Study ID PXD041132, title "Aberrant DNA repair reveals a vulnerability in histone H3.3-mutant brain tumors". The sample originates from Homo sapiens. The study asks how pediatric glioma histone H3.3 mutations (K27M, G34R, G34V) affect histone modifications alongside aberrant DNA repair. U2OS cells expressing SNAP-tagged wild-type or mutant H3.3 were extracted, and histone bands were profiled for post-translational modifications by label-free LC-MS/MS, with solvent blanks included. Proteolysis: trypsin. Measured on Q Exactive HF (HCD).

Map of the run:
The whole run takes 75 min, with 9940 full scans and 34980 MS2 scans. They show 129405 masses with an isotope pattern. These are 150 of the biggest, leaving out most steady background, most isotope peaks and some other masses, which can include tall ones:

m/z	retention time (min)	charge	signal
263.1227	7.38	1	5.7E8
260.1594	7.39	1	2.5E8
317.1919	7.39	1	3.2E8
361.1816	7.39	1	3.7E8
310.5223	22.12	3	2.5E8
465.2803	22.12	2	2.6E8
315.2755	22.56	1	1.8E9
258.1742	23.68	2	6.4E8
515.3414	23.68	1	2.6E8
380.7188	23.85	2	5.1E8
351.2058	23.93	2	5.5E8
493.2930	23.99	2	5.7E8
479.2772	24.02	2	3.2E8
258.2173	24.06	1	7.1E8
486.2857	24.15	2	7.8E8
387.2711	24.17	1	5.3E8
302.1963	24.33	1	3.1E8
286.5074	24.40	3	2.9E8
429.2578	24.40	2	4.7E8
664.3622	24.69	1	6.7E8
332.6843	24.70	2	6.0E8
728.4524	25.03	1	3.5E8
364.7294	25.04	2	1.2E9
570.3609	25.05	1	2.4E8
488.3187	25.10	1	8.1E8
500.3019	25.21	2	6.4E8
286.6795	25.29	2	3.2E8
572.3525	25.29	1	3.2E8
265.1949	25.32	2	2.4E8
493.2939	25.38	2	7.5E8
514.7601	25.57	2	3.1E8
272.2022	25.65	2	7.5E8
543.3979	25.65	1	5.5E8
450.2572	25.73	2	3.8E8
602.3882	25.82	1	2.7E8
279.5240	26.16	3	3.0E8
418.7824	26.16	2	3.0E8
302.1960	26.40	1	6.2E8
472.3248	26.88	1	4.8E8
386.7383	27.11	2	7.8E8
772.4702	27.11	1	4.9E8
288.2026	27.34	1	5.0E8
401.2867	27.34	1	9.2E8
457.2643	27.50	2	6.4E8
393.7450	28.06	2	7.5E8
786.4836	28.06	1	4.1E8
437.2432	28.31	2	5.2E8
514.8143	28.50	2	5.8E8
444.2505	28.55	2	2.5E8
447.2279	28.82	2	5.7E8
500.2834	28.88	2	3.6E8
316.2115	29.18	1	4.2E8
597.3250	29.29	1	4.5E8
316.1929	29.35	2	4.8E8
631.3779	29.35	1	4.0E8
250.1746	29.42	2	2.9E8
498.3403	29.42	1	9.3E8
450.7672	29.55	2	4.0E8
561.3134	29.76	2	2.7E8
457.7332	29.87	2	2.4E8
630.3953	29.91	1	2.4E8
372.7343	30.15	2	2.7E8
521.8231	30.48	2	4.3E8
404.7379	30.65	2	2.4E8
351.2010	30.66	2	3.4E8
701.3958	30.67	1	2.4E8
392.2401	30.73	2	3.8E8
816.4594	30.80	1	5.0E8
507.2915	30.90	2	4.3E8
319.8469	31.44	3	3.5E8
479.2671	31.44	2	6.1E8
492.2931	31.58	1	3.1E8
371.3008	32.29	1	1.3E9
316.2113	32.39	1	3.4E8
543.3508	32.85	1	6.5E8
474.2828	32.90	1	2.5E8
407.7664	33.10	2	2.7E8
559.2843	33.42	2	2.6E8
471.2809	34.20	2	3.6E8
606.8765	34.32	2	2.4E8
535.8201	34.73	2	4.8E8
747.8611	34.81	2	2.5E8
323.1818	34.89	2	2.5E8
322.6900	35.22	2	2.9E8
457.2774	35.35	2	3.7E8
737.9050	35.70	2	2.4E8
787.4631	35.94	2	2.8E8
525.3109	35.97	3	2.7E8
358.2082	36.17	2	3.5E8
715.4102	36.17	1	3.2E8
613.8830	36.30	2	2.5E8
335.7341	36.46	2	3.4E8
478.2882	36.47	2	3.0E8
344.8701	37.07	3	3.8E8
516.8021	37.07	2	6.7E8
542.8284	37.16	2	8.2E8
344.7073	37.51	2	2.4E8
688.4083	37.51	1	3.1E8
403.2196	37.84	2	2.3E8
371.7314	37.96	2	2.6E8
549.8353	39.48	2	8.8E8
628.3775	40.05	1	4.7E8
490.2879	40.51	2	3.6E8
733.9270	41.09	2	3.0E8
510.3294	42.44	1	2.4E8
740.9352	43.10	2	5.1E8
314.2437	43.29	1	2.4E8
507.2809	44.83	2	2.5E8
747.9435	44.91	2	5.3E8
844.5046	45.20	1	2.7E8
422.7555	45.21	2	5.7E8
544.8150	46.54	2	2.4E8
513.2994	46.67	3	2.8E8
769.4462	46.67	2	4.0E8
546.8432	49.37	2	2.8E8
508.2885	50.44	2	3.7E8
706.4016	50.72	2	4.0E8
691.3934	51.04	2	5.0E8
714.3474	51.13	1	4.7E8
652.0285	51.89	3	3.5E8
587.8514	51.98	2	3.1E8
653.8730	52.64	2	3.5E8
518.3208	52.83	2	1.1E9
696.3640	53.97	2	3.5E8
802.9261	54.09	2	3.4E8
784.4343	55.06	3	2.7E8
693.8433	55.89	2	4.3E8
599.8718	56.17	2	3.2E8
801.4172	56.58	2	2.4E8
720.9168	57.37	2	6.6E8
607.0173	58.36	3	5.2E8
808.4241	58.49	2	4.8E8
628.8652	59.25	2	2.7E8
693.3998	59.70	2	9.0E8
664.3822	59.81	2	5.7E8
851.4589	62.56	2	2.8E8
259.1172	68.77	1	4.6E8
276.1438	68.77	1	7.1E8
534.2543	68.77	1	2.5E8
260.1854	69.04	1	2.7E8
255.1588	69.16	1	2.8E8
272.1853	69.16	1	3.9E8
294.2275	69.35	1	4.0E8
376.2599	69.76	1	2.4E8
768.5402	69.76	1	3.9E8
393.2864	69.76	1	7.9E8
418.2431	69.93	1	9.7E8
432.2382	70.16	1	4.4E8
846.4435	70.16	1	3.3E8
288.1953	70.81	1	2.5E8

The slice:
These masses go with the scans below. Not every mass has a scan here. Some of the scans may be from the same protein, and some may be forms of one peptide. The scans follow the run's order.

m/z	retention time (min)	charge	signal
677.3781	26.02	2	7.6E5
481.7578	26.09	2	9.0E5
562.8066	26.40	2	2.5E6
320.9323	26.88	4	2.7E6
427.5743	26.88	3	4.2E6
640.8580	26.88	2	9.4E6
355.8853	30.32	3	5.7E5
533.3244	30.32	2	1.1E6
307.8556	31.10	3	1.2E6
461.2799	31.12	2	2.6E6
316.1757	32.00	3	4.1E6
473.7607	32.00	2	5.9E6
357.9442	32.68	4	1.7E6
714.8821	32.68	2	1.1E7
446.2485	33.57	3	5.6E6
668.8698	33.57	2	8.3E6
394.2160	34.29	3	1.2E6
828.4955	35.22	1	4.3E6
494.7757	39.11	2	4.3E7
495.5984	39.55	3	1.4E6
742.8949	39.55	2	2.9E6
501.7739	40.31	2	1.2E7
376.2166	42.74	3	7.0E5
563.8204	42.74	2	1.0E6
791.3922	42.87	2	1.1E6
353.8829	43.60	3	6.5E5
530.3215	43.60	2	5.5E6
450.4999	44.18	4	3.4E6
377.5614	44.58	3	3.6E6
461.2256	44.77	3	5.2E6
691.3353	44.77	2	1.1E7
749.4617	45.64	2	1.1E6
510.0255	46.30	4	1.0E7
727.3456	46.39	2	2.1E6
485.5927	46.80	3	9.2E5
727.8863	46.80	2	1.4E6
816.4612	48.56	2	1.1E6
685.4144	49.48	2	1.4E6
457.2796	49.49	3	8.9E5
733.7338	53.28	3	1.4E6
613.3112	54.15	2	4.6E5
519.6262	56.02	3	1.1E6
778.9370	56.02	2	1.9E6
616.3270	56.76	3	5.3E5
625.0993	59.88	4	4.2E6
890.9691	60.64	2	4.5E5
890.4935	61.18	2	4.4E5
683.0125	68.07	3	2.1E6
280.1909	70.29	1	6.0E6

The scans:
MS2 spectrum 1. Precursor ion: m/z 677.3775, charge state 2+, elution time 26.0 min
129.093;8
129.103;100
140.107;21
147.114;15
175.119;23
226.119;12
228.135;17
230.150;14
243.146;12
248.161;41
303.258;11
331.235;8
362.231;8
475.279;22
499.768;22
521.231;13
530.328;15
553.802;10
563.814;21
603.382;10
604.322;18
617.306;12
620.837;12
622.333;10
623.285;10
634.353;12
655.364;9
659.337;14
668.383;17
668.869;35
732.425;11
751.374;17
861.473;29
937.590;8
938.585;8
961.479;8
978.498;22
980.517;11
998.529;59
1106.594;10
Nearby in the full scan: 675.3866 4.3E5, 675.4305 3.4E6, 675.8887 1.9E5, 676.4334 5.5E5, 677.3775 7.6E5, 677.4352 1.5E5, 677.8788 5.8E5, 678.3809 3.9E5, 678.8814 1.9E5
Proposed sequence: LNKHEENLKTK [0.99]
Protein: Large ribosomal subunit protein uL29 (RPL35, P42766)
Assignments: y1-H2O 129.103 | y1 147.114 | b2 228.135 | y2-H2O 230.150 | int NK 243.146 | y2 248.161 | b4-H2O 475.279 | y8 2+ 499.768 | b9 2+ 553.802 | y9 2+ 563.814 | y5 603.382 | b10 2+ 604.322 | y10 2+ 620.837 | b5 622.333 | precursor-NH3 2+ 668.869 | y6 732.425 | b6 751.374 | y7 861.473 | b8-NH3 961.479 | b8 978.498 | y8-H2O 980.517 | y8 998.529 | b9 1106.594

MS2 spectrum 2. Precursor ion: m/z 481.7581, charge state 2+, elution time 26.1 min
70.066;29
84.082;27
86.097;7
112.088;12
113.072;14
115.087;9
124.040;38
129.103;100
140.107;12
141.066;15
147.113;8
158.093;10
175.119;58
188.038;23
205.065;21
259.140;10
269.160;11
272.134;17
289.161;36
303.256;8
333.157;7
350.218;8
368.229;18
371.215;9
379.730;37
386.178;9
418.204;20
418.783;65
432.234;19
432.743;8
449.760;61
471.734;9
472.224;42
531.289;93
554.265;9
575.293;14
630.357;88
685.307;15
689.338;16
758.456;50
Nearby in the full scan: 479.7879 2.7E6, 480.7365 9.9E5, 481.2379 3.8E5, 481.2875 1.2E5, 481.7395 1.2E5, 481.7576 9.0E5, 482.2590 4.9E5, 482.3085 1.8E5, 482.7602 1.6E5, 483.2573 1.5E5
Proposed sequence: GM[Oxidation]KVIENR [0.99]
Protein: Tropomyosin alpha-4 chain (TPM4, P67936) (or a close relative)
Assignments: immonium K-NH3 84.082 | immonium L/I 86.097 | immonium R-NH3 112.088 | b2-CH4SO 141.066 | y1-NH3 158.093 | y1 175.119 | b2 205.065 | b3-CH4SO 269.160 | y2-NH3 272.134 | y2 289.161 | b3 333.157 | b4-CH4SO 368.229 | y6-NH3 2+ 371.215 | y6 2+ 379.730 | y3 418.204 | b4 432.234 | precursor-CH4SO 2+ 449.760 | y4 531.289 | y5 630.357 | y6 758.456

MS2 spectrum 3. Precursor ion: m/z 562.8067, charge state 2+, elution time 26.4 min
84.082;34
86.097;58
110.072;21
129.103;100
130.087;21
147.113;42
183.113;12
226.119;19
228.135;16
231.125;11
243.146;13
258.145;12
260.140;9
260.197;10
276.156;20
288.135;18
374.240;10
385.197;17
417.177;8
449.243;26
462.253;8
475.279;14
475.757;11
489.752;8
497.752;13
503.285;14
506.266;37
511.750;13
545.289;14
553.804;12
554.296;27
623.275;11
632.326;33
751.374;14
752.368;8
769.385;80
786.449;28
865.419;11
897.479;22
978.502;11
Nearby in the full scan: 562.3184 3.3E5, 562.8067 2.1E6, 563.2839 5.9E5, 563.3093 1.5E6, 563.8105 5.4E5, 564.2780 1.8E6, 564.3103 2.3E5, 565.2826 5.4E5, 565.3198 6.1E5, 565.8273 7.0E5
Relative to scan 1, the neutral mass is about 229.14 Da lighter. Shared peaks include scan 1's b2, b6, b8 and y1. Moved by the same mass, divided by the ion's charge: that scan's b10 2+ to 489.752 (b8 2+ here), y5 to 374.240 (y3 here), y6 to 503.285 (y4 here), y7 to 632.326 (y5 here), y8 to 769.385 (y6 here).
Proposed sequence: LNKHEENLK [0.99]
Protein: Large ribosomal subunit protein uL29 (RPL35, P42766)
Assignments: immonium K-NH3 84.082 | immonium L/I 86.097 | immonium H 110.072 | y1-H2O 129.103 | y1-NH3 130.087 | y1 147.113 | b2 228.135 | int NK 243.146 | y2 260.197 | y3 374.240 | y6 2+ 385.197 | y7 2+ 449.243 | b4-H2O 475.279 | b8 2+ 489.752 | y8-NH3 2+ 497.752 | y4 503.285 | y8 2+ 506.266 | precursor-H2O 2+ 553.804 | precursor-NH3 2+ 554.296 | y5 632.326 | b6 751.374 | y6 769.385 | b7 865.419 | y7 897.479 | b8 978.502

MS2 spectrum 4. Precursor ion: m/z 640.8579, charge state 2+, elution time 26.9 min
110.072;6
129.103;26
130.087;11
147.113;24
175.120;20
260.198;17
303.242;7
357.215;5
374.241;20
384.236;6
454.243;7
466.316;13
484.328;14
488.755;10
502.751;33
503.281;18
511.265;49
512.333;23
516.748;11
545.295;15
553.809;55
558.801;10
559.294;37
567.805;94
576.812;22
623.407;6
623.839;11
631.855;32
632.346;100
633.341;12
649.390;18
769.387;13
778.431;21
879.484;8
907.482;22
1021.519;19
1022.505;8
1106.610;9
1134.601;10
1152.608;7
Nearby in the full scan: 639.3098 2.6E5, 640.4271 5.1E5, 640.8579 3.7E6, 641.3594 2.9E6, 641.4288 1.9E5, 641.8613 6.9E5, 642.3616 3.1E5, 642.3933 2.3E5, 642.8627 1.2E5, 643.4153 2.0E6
Against scan 3, the neutral mass is about 156.10 Da heavier. Recurring here: scan 3's y1, y2, y3, y4 and y6. Moved by the same mass, divided by the ion's charge: scan 3's b2 to 384.236 (b3 here), b6 to 907.482 (b7 here), b7 to 1021.519 (b8 here), b8 to 1134.601 (b9 here), b8 2+ to 567.805 (b9 2+ here).
Proposed sequence: RLNKHEENLK [0.99]
Protein: Large ribosomal subunit protein uL29 (RPL35, P42766)
Assignments: immonium H 110.072 | y1-H2O 129.103 | y1-NH3 130.087 | y1 147.113 | y2 260.198 | y3-NH3 357.215 | y3 374.241 | b3 384.236 | b7 2+ 454.243 | b8-NH3 2+ 502.751 | y4 503.281 | b8 2+ 511.265 | b4 512.333 | y9-H2O 2+ 553.809 | b9-H2O 2+ 558.801 | b9-NH3 2+ 559.294 | b9 2+ 567.805 | precursor-H2O 2+ 631.855 | precursor-NH3 2+ 632.346 | b5 649.390 | y6 769.387 | b6 778.431 | a7 879.484 | b7 907.482 | b8 1021.519 | y9-H2O 1106.610 | b9 1134.601

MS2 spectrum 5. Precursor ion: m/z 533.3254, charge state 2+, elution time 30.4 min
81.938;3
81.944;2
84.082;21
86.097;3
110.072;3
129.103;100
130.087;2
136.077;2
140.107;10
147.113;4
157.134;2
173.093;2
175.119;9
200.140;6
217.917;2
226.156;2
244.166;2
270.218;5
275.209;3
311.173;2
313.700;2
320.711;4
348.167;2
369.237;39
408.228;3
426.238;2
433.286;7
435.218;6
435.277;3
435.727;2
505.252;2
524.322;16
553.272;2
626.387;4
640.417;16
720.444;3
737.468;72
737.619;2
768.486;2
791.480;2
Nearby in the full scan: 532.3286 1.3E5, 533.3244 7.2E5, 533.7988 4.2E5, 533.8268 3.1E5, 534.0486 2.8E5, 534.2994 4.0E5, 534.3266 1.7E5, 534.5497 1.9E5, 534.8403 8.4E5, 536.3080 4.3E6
Proposed sequence: EAKPPK[Propionyl]K[Propionyl]R [0.85]
Protein: Negative regulator of P-body association (NBDY, A0A0U1RRE5)
Assignments: immonium K-NH3 84.082 | a2 173.093 | y1 175.119 | int AK 200.140 | int KP 226.156 | b3-H2O 311.173 | y4 2+ 320.711 | y5 2+ 369.237 | b4-H2O 408.228 | b4 426.238 | y6 2+ 433.286 | precursor-H2O 2+ 524.322 | y4 640.417 | y5-NH3 720.444 | y5 737.468

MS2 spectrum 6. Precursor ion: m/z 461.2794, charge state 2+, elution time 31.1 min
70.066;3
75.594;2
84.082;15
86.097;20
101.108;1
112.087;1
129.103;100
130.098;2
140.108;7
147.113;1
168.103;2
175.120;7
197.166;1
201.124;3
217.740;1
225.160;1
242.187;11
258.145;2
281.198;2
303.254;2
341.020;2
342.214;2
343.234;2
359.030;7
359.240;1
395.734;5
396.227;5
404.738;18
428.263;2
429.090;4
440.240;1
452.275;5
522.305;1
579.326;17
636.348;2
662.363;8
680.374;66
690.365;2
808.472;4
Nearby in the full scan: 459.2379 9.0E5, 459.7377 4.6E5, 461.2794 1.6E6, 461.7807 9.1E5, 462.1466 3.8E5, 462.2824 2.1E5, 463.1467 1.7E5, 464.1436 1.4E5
Proposed sequence: IKTGYK[Propionyl]R [0.90]
Protein: Non-selective voltage-gated ion channel VDAC1 (VDAC1, P21796)
Assignments: immonium K-NH3 84.082 | immonium L/I 86.097 | immonium K 101.108 | immonium R-NH3 112.087 | y1 175.120 | b2-NH3 225.160 | b2 242.187 | y2-NH3 342.214 | b3 343.234 | y2 359.240 | y6-H2O 2+ 395.734 | y6-NH3 2+ 396.227 | y6 2+ 404.738 | precursor-H2O 2+ 452.275 | y3 522.305 | y4 579.326 | y5-H2O 662.363 | y5 680.374 | y6 808.472

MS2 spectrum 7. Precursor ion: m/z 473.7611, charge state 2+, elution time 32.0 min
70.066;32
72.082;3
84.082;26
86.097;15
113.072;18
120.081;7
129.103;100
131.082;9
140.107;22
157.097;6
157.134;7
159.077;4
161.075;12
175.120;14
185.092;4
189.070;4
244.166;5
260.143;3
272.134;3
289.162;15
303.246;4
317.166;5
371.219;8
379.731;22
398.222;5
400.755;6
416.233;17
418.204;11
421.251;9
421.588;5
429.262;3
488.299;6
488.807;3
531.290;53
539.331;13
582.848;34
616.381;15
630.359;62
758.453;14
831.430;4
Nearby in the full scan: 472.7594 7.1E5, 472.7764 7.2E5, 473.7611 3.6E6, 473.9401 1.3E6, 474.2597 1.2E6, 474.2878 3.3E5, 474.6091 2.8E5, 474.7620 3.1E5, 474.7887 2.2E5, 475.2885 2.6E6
Relative to scan 2, this peptide measures about 15.99 Da lighter. Recurring here: that scan's y1, y2, y3, y4, y5, y6 and y6 2+. Shifted by that mass: scan 2's b2 to 189.070, b3 to 317.166, b4 to 416.233.
Proposed sequence: GMKVIENR [0.99]
Protein: Tropomyosin alpha-4 chain (TPM4, P67936) (or a close relative)
Assignments: immonium V 72.082 | immonium K-NH3 84.082 | immonium L/I 86.097 | a2 161.075 | y1 175.120 | b2 189.070 | int MK 260.143 | y2-NH3 272.134 | y2 289.162 | b3 317.166 | y6-NH3 2+ 371.219 | y6 2+ 379.731 | b4-H2O 398.222 | b4 416.233 | y3 418.204 | y4 531.290 | y5 630.359 | y6 758.453

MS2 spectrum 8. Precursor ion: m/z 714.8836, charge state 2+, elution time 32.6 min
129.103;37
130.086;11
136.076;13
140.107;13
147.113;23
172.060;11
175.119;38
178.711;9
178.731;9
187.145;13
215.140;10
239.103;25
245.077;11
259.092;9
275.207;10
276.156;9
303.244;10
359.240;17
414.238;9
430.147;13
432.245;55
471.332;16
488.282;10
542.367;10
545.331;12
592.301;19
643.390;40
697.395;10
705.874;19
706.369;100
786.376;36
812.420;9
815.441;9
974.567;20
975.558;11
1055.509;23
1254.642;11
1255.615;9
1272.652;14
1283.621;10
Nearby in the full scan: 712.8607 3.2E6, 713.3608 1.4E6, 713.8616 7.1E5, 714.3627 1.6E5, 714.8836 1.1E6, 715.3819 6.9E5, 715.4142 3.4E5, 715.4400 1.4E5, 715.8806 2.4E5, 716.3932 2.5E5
Proposed sequence: REKAEGDVAALNR [0.90]
Protein: Tropomyosin alpha-4 chain (TPM4, P67936)
Assignments: y1 175.119 | y6 643.390 | precursor-H2O 2+ 705.874 | precursor-NH3 2+ 706.369 | b7 786.376 | y8 815.441 | b12 1254.642 | y12 1272.652

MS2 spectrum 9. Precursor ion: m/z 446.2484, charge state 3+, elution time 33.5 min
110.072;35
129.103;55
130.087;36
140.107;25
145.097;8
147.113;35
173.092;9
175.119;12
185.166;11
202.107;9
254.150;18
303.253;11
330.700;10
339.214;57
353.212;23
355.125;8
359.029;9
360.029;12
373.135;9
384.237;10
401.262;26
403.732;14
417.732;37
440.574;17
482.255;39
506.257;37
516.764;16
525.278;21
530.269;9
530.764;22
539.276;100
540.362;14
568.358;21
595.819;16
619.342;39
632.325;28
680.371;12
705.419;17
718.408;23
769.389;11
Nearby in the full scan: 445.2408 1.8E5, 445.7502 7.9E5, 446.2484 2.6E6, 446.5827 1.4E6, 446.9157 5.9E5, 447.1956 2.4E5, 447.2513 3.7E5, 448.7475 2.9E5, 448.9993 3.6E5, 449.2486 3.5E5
Relative to scan 4, the neutral mass is about 56.02 Da heavier. Recurring here: scan 4's b3, y1 and y6. Shifted by that mass, divided by the ion's charge: scan 4's b4 to 568.358, b5 to 705.419, b7 2+ to 482.255, b8 2+ to 539.276, b9 2+ to 595.819.
Proposed sequence: RLNK[Propionyl]HEENLK [0.90]
Protein: Large ribosomal subunit protein uL29 (RPL35, P42766)
Assignments: immonium H 110.072 | y1-H2O 129.103 | y1-NH3 130.087 | y1 147.113 | b5 2+ 353.212 | int EEN-H2O 355.125 | int EEN 373.135 | b3 384.237 | b6 2+ 417.732 | precursor-NH3 3+ 440.574 | b7 2+ 482.255 | y8-H2O 2+ 525.278 | b8-H2O 2+ 530.269 | b8-NH3 2+ 530.764 | b8 2+ 539.276 | a4 540.362 | b4 568.358 | b9 2+ 595.819 | y5 632.325 | b5 705.419 | y6 769.389

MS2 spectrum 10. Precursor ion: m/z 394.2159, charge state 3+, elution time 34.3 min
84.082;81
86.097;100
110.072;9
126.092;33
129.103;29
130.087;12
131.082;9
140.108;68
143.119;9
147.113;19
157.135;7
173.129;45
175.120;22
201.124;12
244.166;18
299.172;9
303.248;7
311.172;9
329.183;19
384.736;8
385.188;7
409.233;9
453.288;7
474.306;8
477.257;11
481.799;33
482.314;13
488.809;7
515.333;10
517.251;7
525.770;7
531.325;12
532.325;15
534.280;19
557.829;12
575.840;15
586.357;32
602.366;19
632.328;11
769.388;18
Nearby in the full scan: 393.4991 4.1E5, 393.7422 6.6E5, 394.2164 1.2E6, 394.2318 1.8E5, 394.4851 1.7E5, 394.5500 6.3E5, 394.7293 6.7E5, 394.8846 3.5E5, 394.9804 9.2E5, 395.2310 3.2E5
Compared with scan 3, the neutral mass is about 56.03 Da heavier. The peaks in common include that scan's y1, y5 and y6. Shifted by that mass, divided by the ion's charge: that scan's y7 2+ to 477.257, y8 2+ to 534.280.
Proposed sequence: LNK[Propionyl]HEENLK [0.90]
Protein: Large ribosomal subunit protein uL29 (RPL35, P42766)
Assignments: immonium K-NH3 84.082 | immonium L/I 86.097 | immonium H 110.072 | y1-H2O 129.103 | y1-NH3 130.087 | y1 147.113 | y7 2+ 477.257 | y8-NH3 2+ 525.770 | y8 2+ 534.280 | y5 632.328 | y6 769.388

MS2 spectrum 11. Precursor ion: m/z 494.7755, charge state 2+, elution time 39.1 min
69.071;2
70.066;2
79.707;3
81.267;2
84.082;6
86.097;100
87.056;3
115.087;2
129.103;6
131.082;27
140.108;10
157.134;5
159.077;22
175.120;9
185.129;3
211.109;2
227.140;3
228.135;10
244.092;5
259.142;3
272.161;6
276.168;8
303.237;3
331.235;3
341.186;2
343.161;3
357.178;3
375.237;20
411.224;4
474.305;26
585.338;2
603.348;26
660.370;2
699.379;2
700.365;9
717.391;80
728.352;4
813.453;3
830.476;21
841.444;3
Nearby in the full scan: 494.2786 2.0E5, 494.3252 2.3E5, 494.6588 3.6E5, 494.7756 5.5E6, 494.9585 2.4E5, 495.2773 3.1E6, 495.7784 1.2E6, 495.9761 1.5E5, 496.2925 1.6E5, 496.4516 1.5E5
Proposed sequence: SAINEVVTR [0.99]
Protein: Large ribosomal subunit protein eL31 (RPL31, P62899)
Assignments: immonium L/I 86.097 | immonium N 87.056 | a2 131.082 | int AI-CO 157.134 | b2 159.077 | y1 175.120 | int AI 185.129 | int IN 228.135 | int NE 244.092 | y2-NH3 259.142 | b3 272.161 | y2 276.168 | int NEV 343.161 | int INE 357.178 | y3 375.237 | y4 474.305 | y5-H2O 585.338 | y5 603.348 | y6-H2O 699.379 | y6-NH3 700.365 | y6 717.391 | y7-NH3 813.453 | y7 830.476

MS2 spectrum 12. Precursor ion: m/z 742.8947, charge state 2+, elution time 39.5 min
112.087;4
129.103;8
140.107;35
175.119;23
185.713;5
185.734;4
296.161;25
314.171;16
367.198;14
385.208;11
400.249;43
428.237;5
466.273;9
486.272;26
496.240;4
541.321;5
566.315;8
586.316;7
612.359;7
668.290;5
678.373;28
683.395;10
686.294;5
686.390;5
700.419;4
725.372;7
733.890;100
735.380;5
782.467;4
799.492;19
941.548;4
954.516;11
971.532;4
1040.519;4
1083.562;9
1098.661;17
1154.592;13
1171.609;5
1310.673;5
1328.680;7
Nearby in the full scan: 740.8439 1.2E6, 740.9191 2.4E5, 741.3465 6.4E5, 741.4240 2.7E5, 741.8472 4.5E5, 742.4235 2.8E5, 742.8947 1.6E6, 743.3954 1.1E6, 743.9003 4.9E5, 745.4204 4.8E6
Proposed sequence: EK[Propionyl]AEGDVAALNRR [0.90]
Protein: Tropomyosin alpha-4 chain (TPM4, P67936)
Assignments: immonium R-NH3 112.087 | y1 175.119 | b2-H2O 296.161 | b2 314.171 | b3-H2O 367.198 | b3 385.208 | y7 2+ 400.249 | y3-NH3 428.237 | y9 2+ 486.272 | b4-H2O 496.240 | y4-NH3 541.321 | y11 2+ 586.316 | y5-NH3 612.359 | b6-H2O 668.290 | y12 2+ 678.373 | y6-NH3 683.395 | b6 686.294 | y6 700.419 | precursor-H2O 2+ 733.890 | y7-NH3 782.467 | y7 799.492 | y9-NH3 954.516 | y9 971.532 | b10 1040.519 | y10-NH3 1083.562 | y11 1171.609 | b12 1310.673

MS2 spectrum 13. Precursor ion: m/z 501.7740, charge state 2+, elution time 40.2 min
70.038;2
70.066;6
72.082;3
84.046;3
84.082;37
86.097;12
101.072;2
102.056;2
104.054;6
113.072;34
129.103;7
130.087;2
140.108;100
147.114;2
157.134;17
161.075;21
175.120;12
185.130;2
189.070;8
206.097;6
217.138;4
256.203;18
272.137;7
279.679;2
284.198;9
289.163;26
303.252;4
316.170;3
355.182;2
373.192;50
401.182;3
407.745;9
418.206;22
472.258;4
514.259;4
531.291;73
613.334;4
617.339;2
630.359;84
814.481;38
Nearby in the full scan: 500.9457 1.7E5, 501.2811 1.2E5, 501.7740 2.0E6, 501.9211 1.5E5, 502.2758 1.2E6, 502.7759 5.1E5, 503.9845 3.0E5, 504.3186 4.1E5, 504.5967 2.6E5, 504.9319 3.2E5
Against scan 7, this peptide measures about 56.03 Da heavier. Shared peaks include scan 7's b2, y1, y2, y3, y4 and y5. Moved by the same mass, divided by the ion's charge: that scan's b3 to 373.192, b4 to 472.258, y6 to 814.481, y6 2+ to 407.745.
Proposed sequence: GMK[Propionyl]VIENR [0.90]
Protein: Tropomyosin alpha-4 chain (TPM4, P67936) (or a close relative)
Assignments: immonium V 72.082 | immonium E-H2O 84.046 | immonium L/I 86.097 | immonium E 102.056 | immonium M 104.054 | a2 161.075 | y1 175.120 | b2 189.070 | int K[Propionyl]V-CO 256.203 | y2-NH3 272.137 | int K[Propionyl]V 284.198 | y2 289.163 | int MK[Propionyl] 316.170 | b3-H2O 355.182 | b3 373.192 | y3-NH3 401.182 | y6 2+ 407.745 | y3 418.206 | b4 472.258 | y4-NH3 514.259 | y4 531.291 | y5-NH3 613.334 | y5 630.359 | y6 814.481

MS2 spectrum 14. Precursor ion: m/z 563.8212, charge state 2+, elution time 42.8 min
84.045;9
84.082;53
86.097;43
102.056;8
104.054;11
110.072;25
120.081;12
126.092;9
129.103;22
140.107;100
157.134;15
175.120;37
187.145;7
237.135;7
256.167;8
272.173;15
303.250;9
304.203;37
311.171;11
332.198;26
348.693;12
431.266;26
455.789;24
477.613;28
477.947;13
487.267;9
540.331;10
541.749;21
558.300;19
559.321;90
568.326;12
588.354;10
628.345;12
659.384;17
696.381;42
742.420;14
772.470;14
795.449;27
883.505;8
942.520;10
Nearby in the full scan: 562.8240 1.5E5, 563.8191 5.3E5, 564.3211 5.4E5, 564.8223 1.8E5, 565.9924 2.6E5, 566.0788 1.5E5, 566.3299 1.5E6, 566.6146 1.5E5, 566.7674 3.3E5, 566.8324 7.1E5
Proposed sequence: K[Propionyl]FVHPSLSR [0.90]
Protein: Receptor expression-enhancing protein 4 (REEP4, Q9H6H4)
Assignments: immonium L/I 86.097 | immonium H 110.072 | immonium F 120.081 | a1 157.134 | y1 175.120 | int VH 237.135 | a2 304.203 | b2 332.198 | y6 2+ 348.693 | b3 431.266 | a4 540.331 | y5 559.321 | b4 568.326 | y6 696.381 | y7 795.449 | y8 942.520

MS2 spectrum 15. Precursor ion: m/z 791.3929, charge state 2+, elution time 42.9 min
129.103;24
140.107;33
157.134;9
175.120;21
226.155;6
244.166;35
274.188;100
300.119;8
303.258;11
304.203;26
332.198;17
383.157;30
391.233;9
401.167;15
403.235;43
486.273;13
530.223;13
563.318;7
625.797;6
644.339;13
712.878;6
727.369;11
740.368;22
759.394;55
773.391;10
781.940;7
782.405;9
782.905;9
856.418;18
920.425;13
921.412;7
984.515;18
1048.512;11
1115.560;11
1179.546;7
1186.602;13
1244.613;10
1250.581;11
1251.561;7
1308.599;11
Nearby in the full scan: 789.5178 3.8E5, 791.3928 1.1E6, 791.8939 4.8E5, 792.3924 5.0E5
Proposed sequence: K[Propionyl]FAMKEM[Oxidation]GTPDVR [0.85]
Protein: Large ribosomal subunit protein eL31 (RPL31, P62899)
Assignments: a1 157.134 | y1 175.120 | y2 274.188 | a2 304.203 | b2 332.198 | b3 403.235 | y4 486.273 | y11 2+ 625.797 | y6 644.339 | precursor-CH4SO 2+ 759.394 | y8-CH4SO 856.418 | y8 920.425 | y9-CH4SO 984.515 | y9 1048.512 | y10-CH4SO 1115.560 | y10 1179.546 | y11 1250.581 | b11 1308.599

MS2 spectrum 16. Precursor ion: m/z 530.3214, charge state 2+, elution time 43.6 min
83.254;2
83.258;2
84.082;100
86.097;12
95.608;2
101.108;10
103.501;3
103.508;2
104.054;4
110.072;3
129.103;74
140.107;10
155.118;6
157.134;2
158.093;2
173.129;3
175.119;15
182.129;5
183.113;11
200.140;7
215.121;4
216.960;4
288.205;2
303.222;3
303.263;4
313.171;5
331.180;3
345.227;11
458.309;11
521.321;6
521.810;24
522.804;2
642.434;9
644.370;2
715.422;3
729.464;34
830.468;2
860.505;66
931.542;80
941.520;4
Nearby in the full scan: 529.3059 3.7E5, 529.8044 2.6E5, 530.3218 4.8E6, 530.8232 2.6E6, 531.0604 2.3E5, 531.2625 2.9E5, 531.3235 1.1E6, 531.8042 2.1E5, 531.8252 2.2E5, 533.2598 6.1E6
Proposed sequence: KAMSK[Propionyl]LGLR [0.90]
Protein: Nascent polypeptide-associated complex subunit alpha (NACA, Q13765) (or a close relative)
Assignments: immonium K-NH3 84.082 | immonium L/I 86.097 | a1 101.108 | immonium M 104.054 | y1-NH3 158.093 | y1 175.119 | b2-H2O 182.129 | b2-NH3 183.113 | b2 200.140 | y2 288.205 | b3-H2O 313.171 | b3 331.180 | y3 345.227 | y4 458.309 | precursor-H2O 2+ 521.321 | precursor-NH3 2+ 521.810 | y5 642.434 | b6 715.422 | y6 729.464 | y7 860.505 | y8 931.542

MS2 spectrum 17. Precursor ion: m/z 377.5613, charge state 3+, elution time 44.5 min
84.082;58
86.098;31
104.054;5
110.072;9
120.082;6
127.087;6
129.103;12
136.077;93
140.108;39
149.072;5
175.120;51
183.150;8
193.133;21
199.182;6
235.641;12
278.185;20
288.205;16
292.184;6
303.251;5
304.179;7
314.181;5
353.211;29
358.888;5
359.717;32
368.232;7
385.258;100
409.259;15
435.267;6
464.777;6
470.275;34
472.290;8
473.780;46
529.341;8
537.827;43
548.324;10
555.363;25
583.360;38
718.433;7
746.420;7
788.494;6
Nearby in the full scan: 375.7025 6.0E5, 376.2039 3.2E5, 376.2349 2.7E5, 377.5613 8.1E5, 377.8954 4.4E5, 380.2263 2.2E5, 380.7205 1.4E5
Proposed sequence: K[Propionyl]ERLYPLR [0.50] / [Propionyl]-KERLYPLR [0.35]
Protein: Large ribosomal subunit protein uL29 (RPL35, P42766)
Assignments under the best match: immonium L/I 86.098 | immonium Y 136.077 | y1 175.120 | y3 2+ 193.133 | b3 2+ 235.641 | y2 288.205 | b4 2+ 292.184 | y3-NH3 368.232 | y3 385.258 | y6 2+ 409.259 | y7-H2O 2+ 464.777 | b3 470.275 | y7 2+ 473.780 | y4 548.324 | a4 555.363 | b4 583.360 | a5 718.433 | b5 746.420

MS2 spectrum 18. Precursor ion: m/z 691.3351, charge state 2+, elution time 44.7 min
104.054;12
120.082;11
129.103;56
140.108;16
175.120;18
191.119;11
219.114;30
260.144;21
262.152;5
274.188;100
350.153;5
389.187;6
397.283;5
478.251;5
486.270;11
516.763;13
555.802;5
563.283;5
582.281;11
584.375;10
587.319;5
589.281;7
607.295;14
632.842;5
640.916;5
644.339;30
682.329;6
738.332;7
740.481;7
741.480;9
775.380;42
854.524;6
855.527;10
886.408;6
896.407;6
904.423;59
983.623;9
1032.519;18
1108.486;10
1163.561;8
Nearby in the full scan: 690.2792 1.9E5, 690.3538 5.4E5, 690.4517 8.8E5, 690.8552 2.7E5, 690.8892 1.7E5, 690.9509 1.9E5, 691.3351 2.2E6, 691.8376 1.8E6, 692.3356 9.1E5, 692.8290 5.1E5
Relative to scan 15, the neutral mass is about 200.12 Da lighter. Shared peaks include that scan's y1, y2, y4 and y6. Moved by the same mass: that scan's b11 to 1108.486 (b10 here).
Proposed sequence: FAMKEMGTPDVR [0.99]
Protein: Large ribosomal subunit protein eL31 (RPL31, P62899)
Assignments: immonium M 104.054 | immonium F 120.082 | y1 175.120 | a2 191.119 | b2 219.114 | int MK 260.144 | y2 274.188 | b3 350.153 | int MKE 389.187 | b4 478.251 | y4 486.270 | y9 2+ 516.763 | y10 2+ 582.281 | y5 587.319 | b5-H2O 589.281 | b5 607.295 | y6 644.339 | precursor-H2O 2+ 682.329 | b6 738.332 | y7 775.380 | y8-H2O 886.408 | b8 896.407 | y8 904.423 | y9 1032.519 | b10 1108.486 | y10 1163.561

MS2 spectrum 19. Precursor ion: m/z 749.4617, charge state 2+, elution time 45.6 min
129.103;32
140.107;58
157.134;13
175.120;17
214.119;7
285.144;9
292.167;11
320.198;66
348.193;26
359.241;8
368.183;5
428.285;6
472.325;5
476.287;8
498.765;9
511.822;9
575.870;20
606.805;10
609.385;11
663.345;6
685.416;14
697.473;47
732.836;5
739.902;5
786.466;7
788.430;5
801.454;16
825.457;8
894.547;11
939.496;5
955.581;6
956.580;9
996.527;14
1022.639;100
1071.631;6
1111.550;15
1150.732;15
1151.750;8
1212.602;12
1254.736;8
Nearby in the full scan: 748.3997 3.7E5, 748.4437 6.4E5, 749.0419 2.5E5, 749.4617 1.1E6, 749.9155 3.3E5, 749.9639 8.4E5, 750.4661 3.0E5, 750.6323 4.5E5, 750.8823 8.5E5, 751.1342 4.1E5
Proposed sequence: K[Propionyl]YKPLDLRPK[Propionyl]K [0.25]
Protein: Large ribosomal subunit protein uL29 (RPL35, P42766), if the peptide is right
Assignments: y1-H2O 129.103 | a1 157.134 | int YK 292.167 | a2 320.198 | b2 348.193 | y3 428.285 | b3 476.287 | y8 2+ 511.822 | y9 2+ 575.870 | y5 697.473 | b6 801.454 | y8 1022.639 | y9 1150.732

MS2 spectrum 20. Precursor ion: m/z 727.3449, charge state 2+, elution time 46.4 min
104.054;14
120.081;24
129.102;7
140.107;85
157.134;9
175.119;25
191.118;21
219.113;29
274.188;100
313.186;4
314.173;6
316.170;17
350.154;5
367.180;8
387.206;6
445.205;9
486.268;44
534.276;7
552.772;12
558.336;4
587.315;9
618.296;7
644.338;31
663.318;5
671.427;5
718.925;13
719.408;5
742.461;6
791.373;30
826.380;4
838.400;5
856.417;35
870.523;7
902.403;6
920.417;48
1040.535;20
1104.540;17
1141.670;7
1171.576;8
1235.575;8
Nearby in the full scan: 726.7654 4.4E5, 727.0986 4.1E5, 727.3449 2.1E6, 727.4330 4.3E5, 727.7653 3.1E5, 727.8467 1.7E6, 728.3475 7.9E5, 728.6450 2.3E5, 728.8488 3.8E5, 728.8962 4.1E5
Compared with scan 15, the neutral mass is about 128.10 Da lighter. The peaks in common include that scan's y1, y2, y4, y6 and y8.
Proposed sequence: FAMK[Propionyl]EM[Oxidation]GTPDVR [0.90]
Protein: Large ribosomal subunit protein eL31 (RPL31, P62899)
Assignments: immonium M 104.054 | immonium F 120.081 | y1 175.119 | a2 191.118 | b2 219.113 | y2 274.188 | int K[Propionyl]E 314.173 | int MK[Propionyl] 316.170 | b3 350.154 | int AMK[Propionyl] 387.206 | y4 486.268 | b4 534.276 | y9 2+ 552.772 | y5 587.315 | y10 2+ 618.296 | y6 644.338 | b5 663.318 | y7 791.373 | y8-CH4SO 856.417 | y8-H2O 902.403 | y8 920.417 | y9-CH4SO 1040.535 | y9 1104.540 | y10-CH4SO 1171.576 | y10 1235.575

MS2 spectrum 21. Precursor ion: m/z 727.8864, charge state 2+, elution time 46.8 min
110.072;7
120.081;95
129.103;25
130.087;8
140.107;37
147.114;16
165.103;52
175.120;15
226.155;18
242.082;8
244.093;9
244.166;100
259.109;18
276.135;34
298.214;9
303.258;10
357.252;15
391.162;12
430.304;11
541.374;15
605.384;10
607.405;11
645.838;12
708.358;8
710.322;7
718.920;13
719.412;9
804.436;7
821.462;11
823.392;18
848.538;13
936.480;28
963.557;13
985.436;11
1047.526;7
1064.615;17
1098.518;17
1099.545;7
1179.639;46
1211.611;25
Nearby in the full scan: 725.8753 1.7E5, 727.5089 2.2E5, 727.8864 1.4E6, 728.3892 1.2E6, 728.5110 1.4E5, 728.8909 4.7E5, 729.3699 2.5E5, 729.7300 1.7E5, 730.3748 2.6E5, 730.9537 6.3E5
Proposed sequence: FQDTDGK[Propionyl]HLLPK [0.85]
Protein: 6-phosphogluconate dehydrogenase, decarboxylating (PGD, P52209)
Assignments: immonium H 110.072 | immonium F 120.081 | y1-H2O 129.103 | y1-NH3 130.087 | y1 147.114 | y2-H2O 226.155 | int QD 244.093 | y2 244.166 | b2-NH3 259.109 | b2 276.135 | y3 357.252 | b3 391.162 | b11-H2O 2+ 645.838 | y7 848.538 | y8 963.557 | b8 985.436 | y9 1064.615 | b9 1098.518 | y10 1179.639 | b10 1211.611

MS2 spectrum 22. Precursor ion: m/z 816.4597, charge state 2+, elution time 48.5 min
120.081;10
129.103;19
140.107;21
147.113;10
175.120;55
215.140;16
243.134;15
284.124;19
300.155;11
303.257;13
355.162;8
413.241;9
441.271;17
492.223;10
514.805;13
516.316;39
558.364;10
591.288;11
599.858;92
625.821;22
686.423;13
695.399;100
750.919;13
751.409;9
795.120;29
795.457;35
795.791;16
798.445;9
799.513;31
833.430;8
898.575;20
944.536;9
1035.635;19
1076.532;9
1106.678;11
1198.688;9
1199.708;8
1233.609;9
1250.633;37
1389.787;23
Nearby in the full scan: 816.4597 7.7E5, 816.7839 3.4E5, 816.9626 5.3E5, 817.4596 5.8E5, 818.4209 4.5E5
Proposed sequence: IEPADAHVLQK[Propionyl]NLK [0.70]
Protein: N-alpha-acetyltransferase 50 (NAA50, Q9GZZ1), if the peptide is right
Assignments: y1-H2O 129.103 | y1 147.113 | a2 215.140 | b2 243.134 | int PAD 284.124 | int PADA 355.162 | y7-NH3 2+ 441.271 | int PADAH 492.223 | y4 558.364 | int PADAHV 591.288 | y5 686.423 | y12 2+ 695.399 | y13-H2O 2+ 750.919 | y13-NH3 2+ 751.409 | y6 799.513 | b8 833.430 | y7 898.575 | y8 1035.635 | y9 1106.678 | y12 1389.787

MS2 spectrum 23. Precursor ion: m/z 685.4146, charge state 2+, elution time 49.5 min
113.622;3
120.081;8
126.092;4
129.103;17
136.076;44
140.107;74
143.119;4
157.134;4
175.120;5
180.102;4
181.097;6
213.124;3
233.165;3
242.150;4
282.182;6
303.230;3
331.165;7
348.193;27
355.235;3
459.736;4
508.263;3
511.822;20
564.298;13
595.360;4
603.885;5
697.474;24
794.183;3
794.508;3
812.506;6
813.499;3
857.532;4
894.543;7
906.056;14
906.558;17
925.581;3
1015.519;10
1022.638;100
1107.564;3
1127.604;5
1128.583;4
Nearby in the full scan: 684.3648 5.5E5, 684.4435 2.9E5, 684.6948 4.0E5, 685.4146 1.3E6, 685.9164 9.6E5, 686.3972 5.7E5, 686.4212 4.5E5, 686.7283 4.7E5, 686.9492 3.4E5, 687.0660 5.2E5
Proposed sequence: YK[Propionyl]PLDLRPK[Propionyl]K [0.85]
Protein: Large ribosomal subunit protein uL29 (RPL35, P42766)
Assignments: y1-H2O 129.103 | immonium Y 136.076 | int K[Propionyl]P 282.182 | b2-NH3 331.165 | b2 348.193 | y8 2+ 511.822 | int PLDLR 595.360 | y9 2+ 603.885 | y5 697.474 | y6 812.506 | y7 925.581 | y8 1022.638

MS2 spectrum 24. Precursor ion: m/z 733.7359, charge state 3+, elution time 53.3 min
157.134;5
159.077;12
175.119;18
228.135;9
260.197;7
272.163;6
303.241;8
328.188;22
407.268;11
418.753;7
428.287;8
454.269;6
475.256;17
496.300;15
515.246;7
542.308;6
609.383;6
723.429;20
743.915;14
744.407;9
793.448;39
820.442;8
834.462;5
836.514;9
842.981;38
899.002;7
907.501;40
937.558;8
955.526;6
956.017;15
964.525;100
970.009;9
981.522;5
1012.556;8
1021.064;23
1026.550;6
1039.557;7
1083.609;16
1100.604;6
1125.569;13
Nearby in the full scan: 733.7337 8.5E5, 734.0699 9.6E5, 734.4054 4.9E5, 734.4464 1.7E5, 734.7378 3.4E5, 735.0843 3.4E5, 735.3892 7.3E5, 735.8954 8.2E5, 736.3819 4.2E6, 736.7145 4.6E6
Relative to scan 11, this peptide measures about 1210.65 Da heavier. The peaks in common include scan 11's b2, b3 and y1.
Proposed sequence: SAINEVVTREYTINIHK[Propionyl]R [0.90]
Protein: Large ribosomal subunit protein eL31 (RPL31, P62899)
Assignments: b2 159.077 | y1 175.119 | int IN 228.135 | b3 272.163 | int EVV 328.188 | y3 496.300 | b5 515.246 | y8-NH3 2+ 542.308 | y4 609.383 | y5 723.429 | y11 2+ 743.915 | y12 2+ 793.448 | y13-NH3 2+ 834.462 | y6 836.514 | y13 2+ 842.981 | y14 2+ 907.501 | y7 937.558 | y15-H2O 2+ 955.526 | y15-NH3 2+ 956.017 | y15 2+ 964.525 | y16-NH3 2+ 1012.556 | y16 2+ 1021.064 | y8-NH3 1083.609

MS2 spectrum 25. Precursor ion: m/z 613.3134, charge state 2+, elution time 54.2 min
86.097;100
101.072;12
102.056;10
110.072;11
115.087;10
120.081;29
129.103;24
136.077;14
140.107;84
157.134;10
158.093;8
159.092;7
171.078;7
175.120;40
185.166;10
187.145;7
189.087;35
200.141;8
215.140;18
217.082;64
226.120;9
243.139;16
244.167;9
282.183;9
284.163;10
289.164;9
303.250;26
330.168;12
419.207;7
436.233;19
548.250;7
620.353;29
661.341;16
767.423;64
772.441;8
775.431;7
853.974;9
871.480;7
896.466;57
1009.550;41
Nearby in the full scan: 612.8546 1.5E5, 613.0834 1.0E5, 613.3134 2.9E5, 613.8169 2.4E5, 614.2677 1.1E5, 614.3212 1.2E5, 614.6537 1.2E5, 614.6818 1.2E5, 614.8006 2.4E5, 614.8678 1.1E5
Proposed sequence: SELEFK[Propionyl]FNR [0.90]
Protein: N-acetylneuraminate-9-phosphate synthase (NANS, Q9NR45)
Assignments: immonium L/I 86.097 | immonium E 102.056 | immonium F 120.081 | y1-NH3 158.093 | y1 175.120 | a2 189.087 | b2 217.082 | y2 289.164 | b3 330.168 | y3-NH3 419.207 | y3 436.233 | y4 620.353 | y5 767.423 | y6 896.466 | y7 1009.550

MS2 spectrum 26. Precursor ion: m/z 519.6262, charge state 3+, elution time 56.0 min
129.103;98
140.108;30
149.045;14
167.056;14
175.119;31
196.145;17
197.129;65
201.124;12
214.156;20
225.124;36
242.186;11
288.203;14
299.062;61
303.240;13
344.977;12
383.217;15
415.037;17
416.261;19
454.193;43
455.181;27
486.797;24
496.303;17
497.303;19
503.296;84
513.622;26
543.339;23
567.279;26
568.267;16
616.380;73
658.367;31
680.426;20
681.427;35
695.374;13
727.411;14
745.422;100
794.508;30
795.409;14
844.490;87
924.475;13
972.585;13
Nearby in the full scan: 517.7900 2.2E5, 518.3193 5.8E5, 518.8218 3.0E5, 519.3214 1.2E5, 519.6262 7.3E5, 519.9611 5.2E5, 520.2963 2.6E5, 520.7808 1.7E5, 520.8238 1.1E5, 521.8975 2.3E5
Proposed sequence: QLDDLKVELSQLR [0.99]
Protein: Large ribosomal subunit protein uL29 (RPL35, P42766)
Assignments: y1 175.119 | int LS 201.124 | a2 214.156 | b2-NH3 225.124 | int LK 242.186 | y2 288.203 | y3 416.261 | b4-H2O 454.193 | b4-NH3 455.181 | y8 2+ 486.797 | y4 503.296 | precursor-H2O 3+ 513.622 | y9 2+ 543.339 | b5-H2O 567.279 | b5-NH3 568.267 | y5 616.380 | y11 2+ 658.367 | b6-H2O 695.374 | y6-H2O 727.411 | y6 745.422 | y7 844.490 | b8-NH3 924.475 | y8 972.585

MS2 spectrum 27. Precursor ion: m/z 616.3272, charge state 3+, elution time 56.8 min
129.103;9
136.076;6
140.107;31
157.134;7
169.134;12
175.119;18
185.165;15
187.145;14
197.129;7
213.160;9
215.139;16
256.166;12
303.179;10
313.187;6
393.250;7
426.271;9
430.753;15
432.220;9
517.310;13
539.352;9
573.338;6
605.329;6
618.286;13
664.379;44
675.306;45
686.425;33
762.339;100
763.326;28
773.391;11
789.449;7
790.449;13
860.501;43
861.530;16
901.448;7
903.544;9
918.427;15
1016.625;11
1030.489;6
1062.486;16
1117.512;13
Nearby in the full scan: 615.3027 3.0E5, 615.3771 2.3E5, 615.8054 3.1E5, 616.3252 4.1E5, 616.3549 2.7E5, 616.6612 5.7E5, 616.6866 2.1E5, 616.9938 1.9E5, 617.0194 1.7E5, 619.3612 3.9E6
Proposed sequence: AK[Propionyl]GILFVGSGVSGGEEGAR [0.90]
Protein: 6-phosphogluconate dehydrogenase, decarboxylating (PGD, P52209)
Assignments: y1 175.119 | b2 256.166 | y3 303.179 | b3 313.187 | b7 2+ 393.250 | b4 426.271 | y4 432.220 | b5 539.352 | y6 618.286 | y7 675.306 | b6 686.425 | y8 762.339 | y10 918.427 | y12 1062.486

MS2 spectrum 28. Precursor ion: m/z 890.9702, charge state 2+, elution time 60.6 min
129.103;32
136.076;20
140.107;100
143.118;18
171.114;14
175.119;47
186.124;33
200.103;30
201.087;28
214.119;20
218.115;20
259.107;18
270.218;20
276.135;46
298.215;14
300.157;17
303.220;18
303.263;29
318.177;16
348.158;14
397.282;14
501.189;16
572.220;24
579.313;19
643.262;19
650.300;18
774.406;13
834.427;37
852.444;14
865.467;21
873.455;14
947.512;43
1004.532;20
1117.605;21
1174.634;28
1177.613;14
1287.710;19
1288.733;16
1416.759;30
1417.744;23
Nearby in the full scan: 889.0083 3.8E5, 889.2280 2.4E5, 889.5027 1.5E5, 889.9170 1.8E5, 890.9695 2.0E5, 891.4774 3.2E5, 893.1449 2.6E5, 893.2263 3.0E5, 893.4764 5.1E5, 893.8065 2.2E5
Proposed sequence: NVNAGGHK[Propionyl]LGLGLEFQA [0.90]
Protein: Non-selective voltage-gated ion channel VDAC1 (VDAC1, P21796)
Assignments: a2 186.124 | y2-H2O 200.103 | y2-NH3 201.087 | b2 214.119 | y2 218.115 | int GLE 300.157 | y3-NH3 348.158 | b12-NH3 2+ 579.313 | b7 650.300 | b8 834.427 | b9 947.512 | b10 1004.532 | b11 1117.605 | b12 1174.634 | b13 1287.710 | b14 1416.759

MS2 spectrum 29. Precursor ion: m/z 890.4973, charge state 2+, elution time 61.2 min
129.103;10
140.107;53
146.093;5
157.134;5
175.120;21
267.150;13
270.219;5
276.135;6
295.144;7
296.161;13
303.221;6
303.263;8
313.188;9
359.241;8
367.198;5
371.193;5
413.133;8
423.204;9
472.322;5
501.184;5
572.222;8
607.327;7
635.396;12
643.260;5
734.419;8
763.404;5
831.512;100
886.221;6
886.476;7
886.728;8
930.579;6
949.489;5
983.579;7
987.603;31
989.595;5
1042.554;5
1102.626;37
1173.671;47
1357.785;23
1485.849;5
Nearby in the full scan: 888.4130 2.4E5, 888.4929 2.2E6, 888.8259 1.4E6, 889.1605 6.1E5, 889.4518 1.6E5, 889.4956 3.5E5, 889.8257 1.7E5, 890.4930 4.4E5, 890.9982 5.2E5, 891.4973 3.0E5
Proposed sequence: FFQK[Propionyl]ADGVPVYLK[Propionyl]R [0.90]
Protein: Cytochrome c oxidase subunit 7A2-like, mitochondrial (COX7A2L, O14548)
Assignments: y1 175.120 | a2 267.150 | int FQ 276.135 | b2 295.144 | int QK[Propionyl] 313.188 | y2 359.241 | int K[Propionyl]AD 371.193 | b3 423.204 | y3 472.322 | b4 607.327 | y4 635.396 | y12-H2O 2+ 734.419 | y6 831.512 | y7 930.579 | b8 949.489 | y8 987.603 | y9 1102.626 | y10 1173.671 | y11 1357.785 | y12 1485.849

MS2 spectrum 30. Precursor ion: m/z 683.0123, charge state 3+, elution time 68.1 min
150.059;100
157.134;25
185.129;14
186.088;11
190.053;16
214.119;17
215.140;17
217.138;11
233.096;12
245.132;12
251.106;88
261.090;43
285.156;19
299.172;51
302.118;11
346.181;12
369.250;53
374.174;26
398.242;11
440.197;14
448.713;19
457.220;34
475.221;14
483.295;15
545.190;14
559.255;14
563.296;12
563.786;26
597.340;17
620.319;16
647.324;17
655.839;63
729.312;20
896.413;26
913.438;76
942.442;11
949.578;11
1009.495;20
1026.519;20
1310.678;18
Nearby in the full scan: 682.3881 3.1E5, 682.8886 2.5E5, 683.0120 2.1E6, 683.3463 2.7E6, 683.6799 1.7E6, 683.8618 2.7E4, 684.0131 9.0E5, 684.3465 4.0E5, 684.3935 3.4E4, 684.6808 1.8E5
Proposed sequence: ALK[Propionyl]NNSNDIVNAIMELTM [0.85]
Protein: Nascent polypeptide-associated complex subunit alpha (NACA, Q13765)
Assignments: y1 150.059 | a2 157.134 | b2 185.129 | int NA 186.088 | int VN 214.119 | int LT 215.140 | int IM-CO 217.138 | y2-H2O 233.096 | int IM 245.132 | y2 251.106 | int ME 261.090 | int VNA 285.156 | b5 2+ 299.172 | y3-H2O 346.181 | b3 369.250 | int IME 374.174 | int IVNA 398.242 | b8-NH3 2+ 448.713 | b8 2+ 457.220 | y4-H2O 475.221 | b4 483.295 | b10 2+ 563.296 | b5 597.340 | b11 2+ 620.319 | b12-NH3 2+ 647.324 | b12 2+ 655.839 | b8-NH3 896.413 | b8 913.438 | b9-NH3 1009.495 | b9 1026.519 | b12 1310.678

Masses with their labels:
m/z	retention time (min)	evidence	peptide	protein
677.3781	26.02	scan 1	LNKHEENLKTK	RPL35
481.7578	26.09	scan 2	GM[Oxidation]KVIENR	TPM4 (or a close relative)
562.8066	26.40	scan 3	LNKHEENLK	RPL35
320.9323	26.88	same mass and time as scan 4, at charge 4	RLNKHEENLK	RPL35
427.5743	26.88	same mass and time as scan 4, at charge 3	RLNKHEENLK	RPL35
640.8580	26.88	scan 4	RLNKHEENLK	RPL35
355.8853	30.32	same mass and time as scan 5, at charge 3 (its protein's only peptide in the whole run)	EAKPPK[Propionyl]K[Propionyl]R	NBDY (rests on one peptide)
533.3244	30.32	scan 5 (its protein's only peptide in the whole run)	EAKPPK[Propionyl]K[Propionyl]R	NBDY (rests on one peptide)
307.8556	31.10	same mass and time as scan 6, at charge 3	IKTGYK[Propionyl]R	VDAC1
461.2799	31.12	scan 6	IKTGYK[Propionyl]R	VDAC1
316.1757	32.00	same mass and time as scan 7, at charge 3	GMKVIENR	TPM4 (or a close relative)
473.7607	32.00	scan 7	GMKVIENR	TPM4 (or a close relative)
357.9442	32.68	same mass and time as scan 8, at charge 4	REKAEGDVAALNR	TPM4
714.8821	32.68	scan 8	REKAEGDVAALNR	TPM4
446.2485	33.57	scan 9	RLNK[Propionyl]HEENLK	RPL35
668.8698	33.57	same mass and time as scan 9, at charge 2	RLNK[Propionyl]HEENLK	RPL35
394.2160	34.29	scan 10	LNK[Propionyl]HEENLK	RPL35
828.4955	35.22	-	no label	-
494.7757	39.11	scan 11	SAINEVVTR	RPL31
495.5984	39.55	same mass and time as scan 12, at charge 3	EK[Propionyl]AEGDVAALNRR	TPM4
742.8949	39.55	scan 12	EK[Propionyl]AEGDVAALNRR	TPM4
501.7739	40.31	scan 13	GMK[Propionyl]VIENR	TPM4 (or a close relative)
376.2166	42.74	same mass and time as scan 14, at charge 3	K[Propionyl]FVHPSLSR	REEP4
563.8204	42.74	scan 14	K[Propionyl]FVHPSLSR	REEP4
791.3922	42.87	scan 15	K[Propionyl]FAMKEM[Oxidation]GTPDVR	RPL31
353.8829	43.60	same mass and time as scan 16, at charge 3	KAMSK[Propionyl]LGLR	NACA (or a close relative)
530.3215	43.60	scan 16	KAMSK[Propionyl]LGLR	NACA (or a close relative)
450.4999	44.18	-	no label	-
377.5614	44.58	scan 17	K[Propionyl]ERLYPLR (site uncertain)	RPL35
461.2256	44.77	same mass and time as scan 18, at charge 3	FAMKEMGTPDVR	RPL31
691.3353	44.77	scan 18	FAMKEMGTPDVR	RPL31
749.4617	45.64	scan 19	K[Propionyl]YKPLDLRPK[Propionyl]K (only a guess)	RPL35, if the peptide is right
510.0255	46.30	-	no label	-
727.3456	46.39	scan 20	FAMK[Propionyl]EM[Oxidation]GTPDVR	RPL31
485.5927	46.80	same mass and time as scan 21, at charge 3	FQDTDGK[Propionyl]HLLPK	PGD
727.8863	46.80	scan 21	FQDTDGK[Propionyl]HLLPK	PGD
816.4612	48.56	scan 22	IEPADAHVLQK[Propionyl]NLK (uncertain)	NAA50, if the peptide is right
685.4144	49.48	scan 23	YK[Propionyl]PLDLRPK[Propionyl]K	RPL35
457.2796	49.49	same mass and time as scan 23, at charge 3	YK[Propionyl]PLDLRPK[Propionyl]K	RPL35
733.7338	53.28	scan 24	SAINEVVTREYTINIHK[Propionyl]R	RPL31
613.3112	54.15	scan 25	SELEFK[Propionyl]FNR	NANS
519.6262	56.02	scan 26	QLDDLKVELSQLR	RPL35
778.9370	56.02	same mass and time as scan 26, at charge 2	QLDDLKVELSQLR	RPL35
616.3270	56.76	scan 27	AK[Propionyl]GILFVGSGVSGGEEGAR	PGD
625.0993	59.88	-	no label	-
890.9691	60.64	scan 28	NVNAGGHK[Propionyl]LGLGLEFQA	VDAC1
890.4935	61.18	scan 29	FFQK[Propionyl]ADGVPVYLK[Propionyl]R	COX7A2L
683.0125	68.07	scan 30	ALK[Propionyl]NNSNDIVNAIMELTM	NACA
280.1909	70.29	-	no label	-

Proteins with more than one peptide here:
- Scans 1, 3, 4, 9, 10, 17, 23 and 26: 6 peptides of Large ribosomal subunit protein uL29 (RPL35, P42766). These scans cover residues 20-32, 78-87, 94-105 and 110-117 of its 123 residues. Scan 19 may belong here too.
- Scans 2, 7, 8, 12 and 13: 3 peptides of Tropomyosin alpha-4 chain (TPM4, P67936). These scans cover residues 42-55 and 90-97 of its 248 residues. 1 of the peptides could also come from a close relative.
- Scans 6 and 28: 2 peptides of Non-selective voltage-gated ion channel VDAC1 (VDAC1, P21796). These scans cover residues 114-120 and 267-283 of its 283 residues.
- Scans 11, 15, 18, 20 and 24: 4 peptides of Large ribosomal subunit protein eL31 (RPL31, P62899). These scans cover residues 15-32 and 51-63 of its 125 residues.
- Scans 16 and 30: 2 peptides of Nascent polypeptide-associated complex subunit alpha (NACA, Q13765). These scans cover residues 78-86 and 198-215 of its 215 residues. 1 of the peptides could also come from a close relative.
- Scans 21 and 27: 2 peptides of 6-phosphogluconate dehydrogenase, decarboxylating (PGD, P52209). These scans cover residues 118-136 and 242-253 of its 483 residues.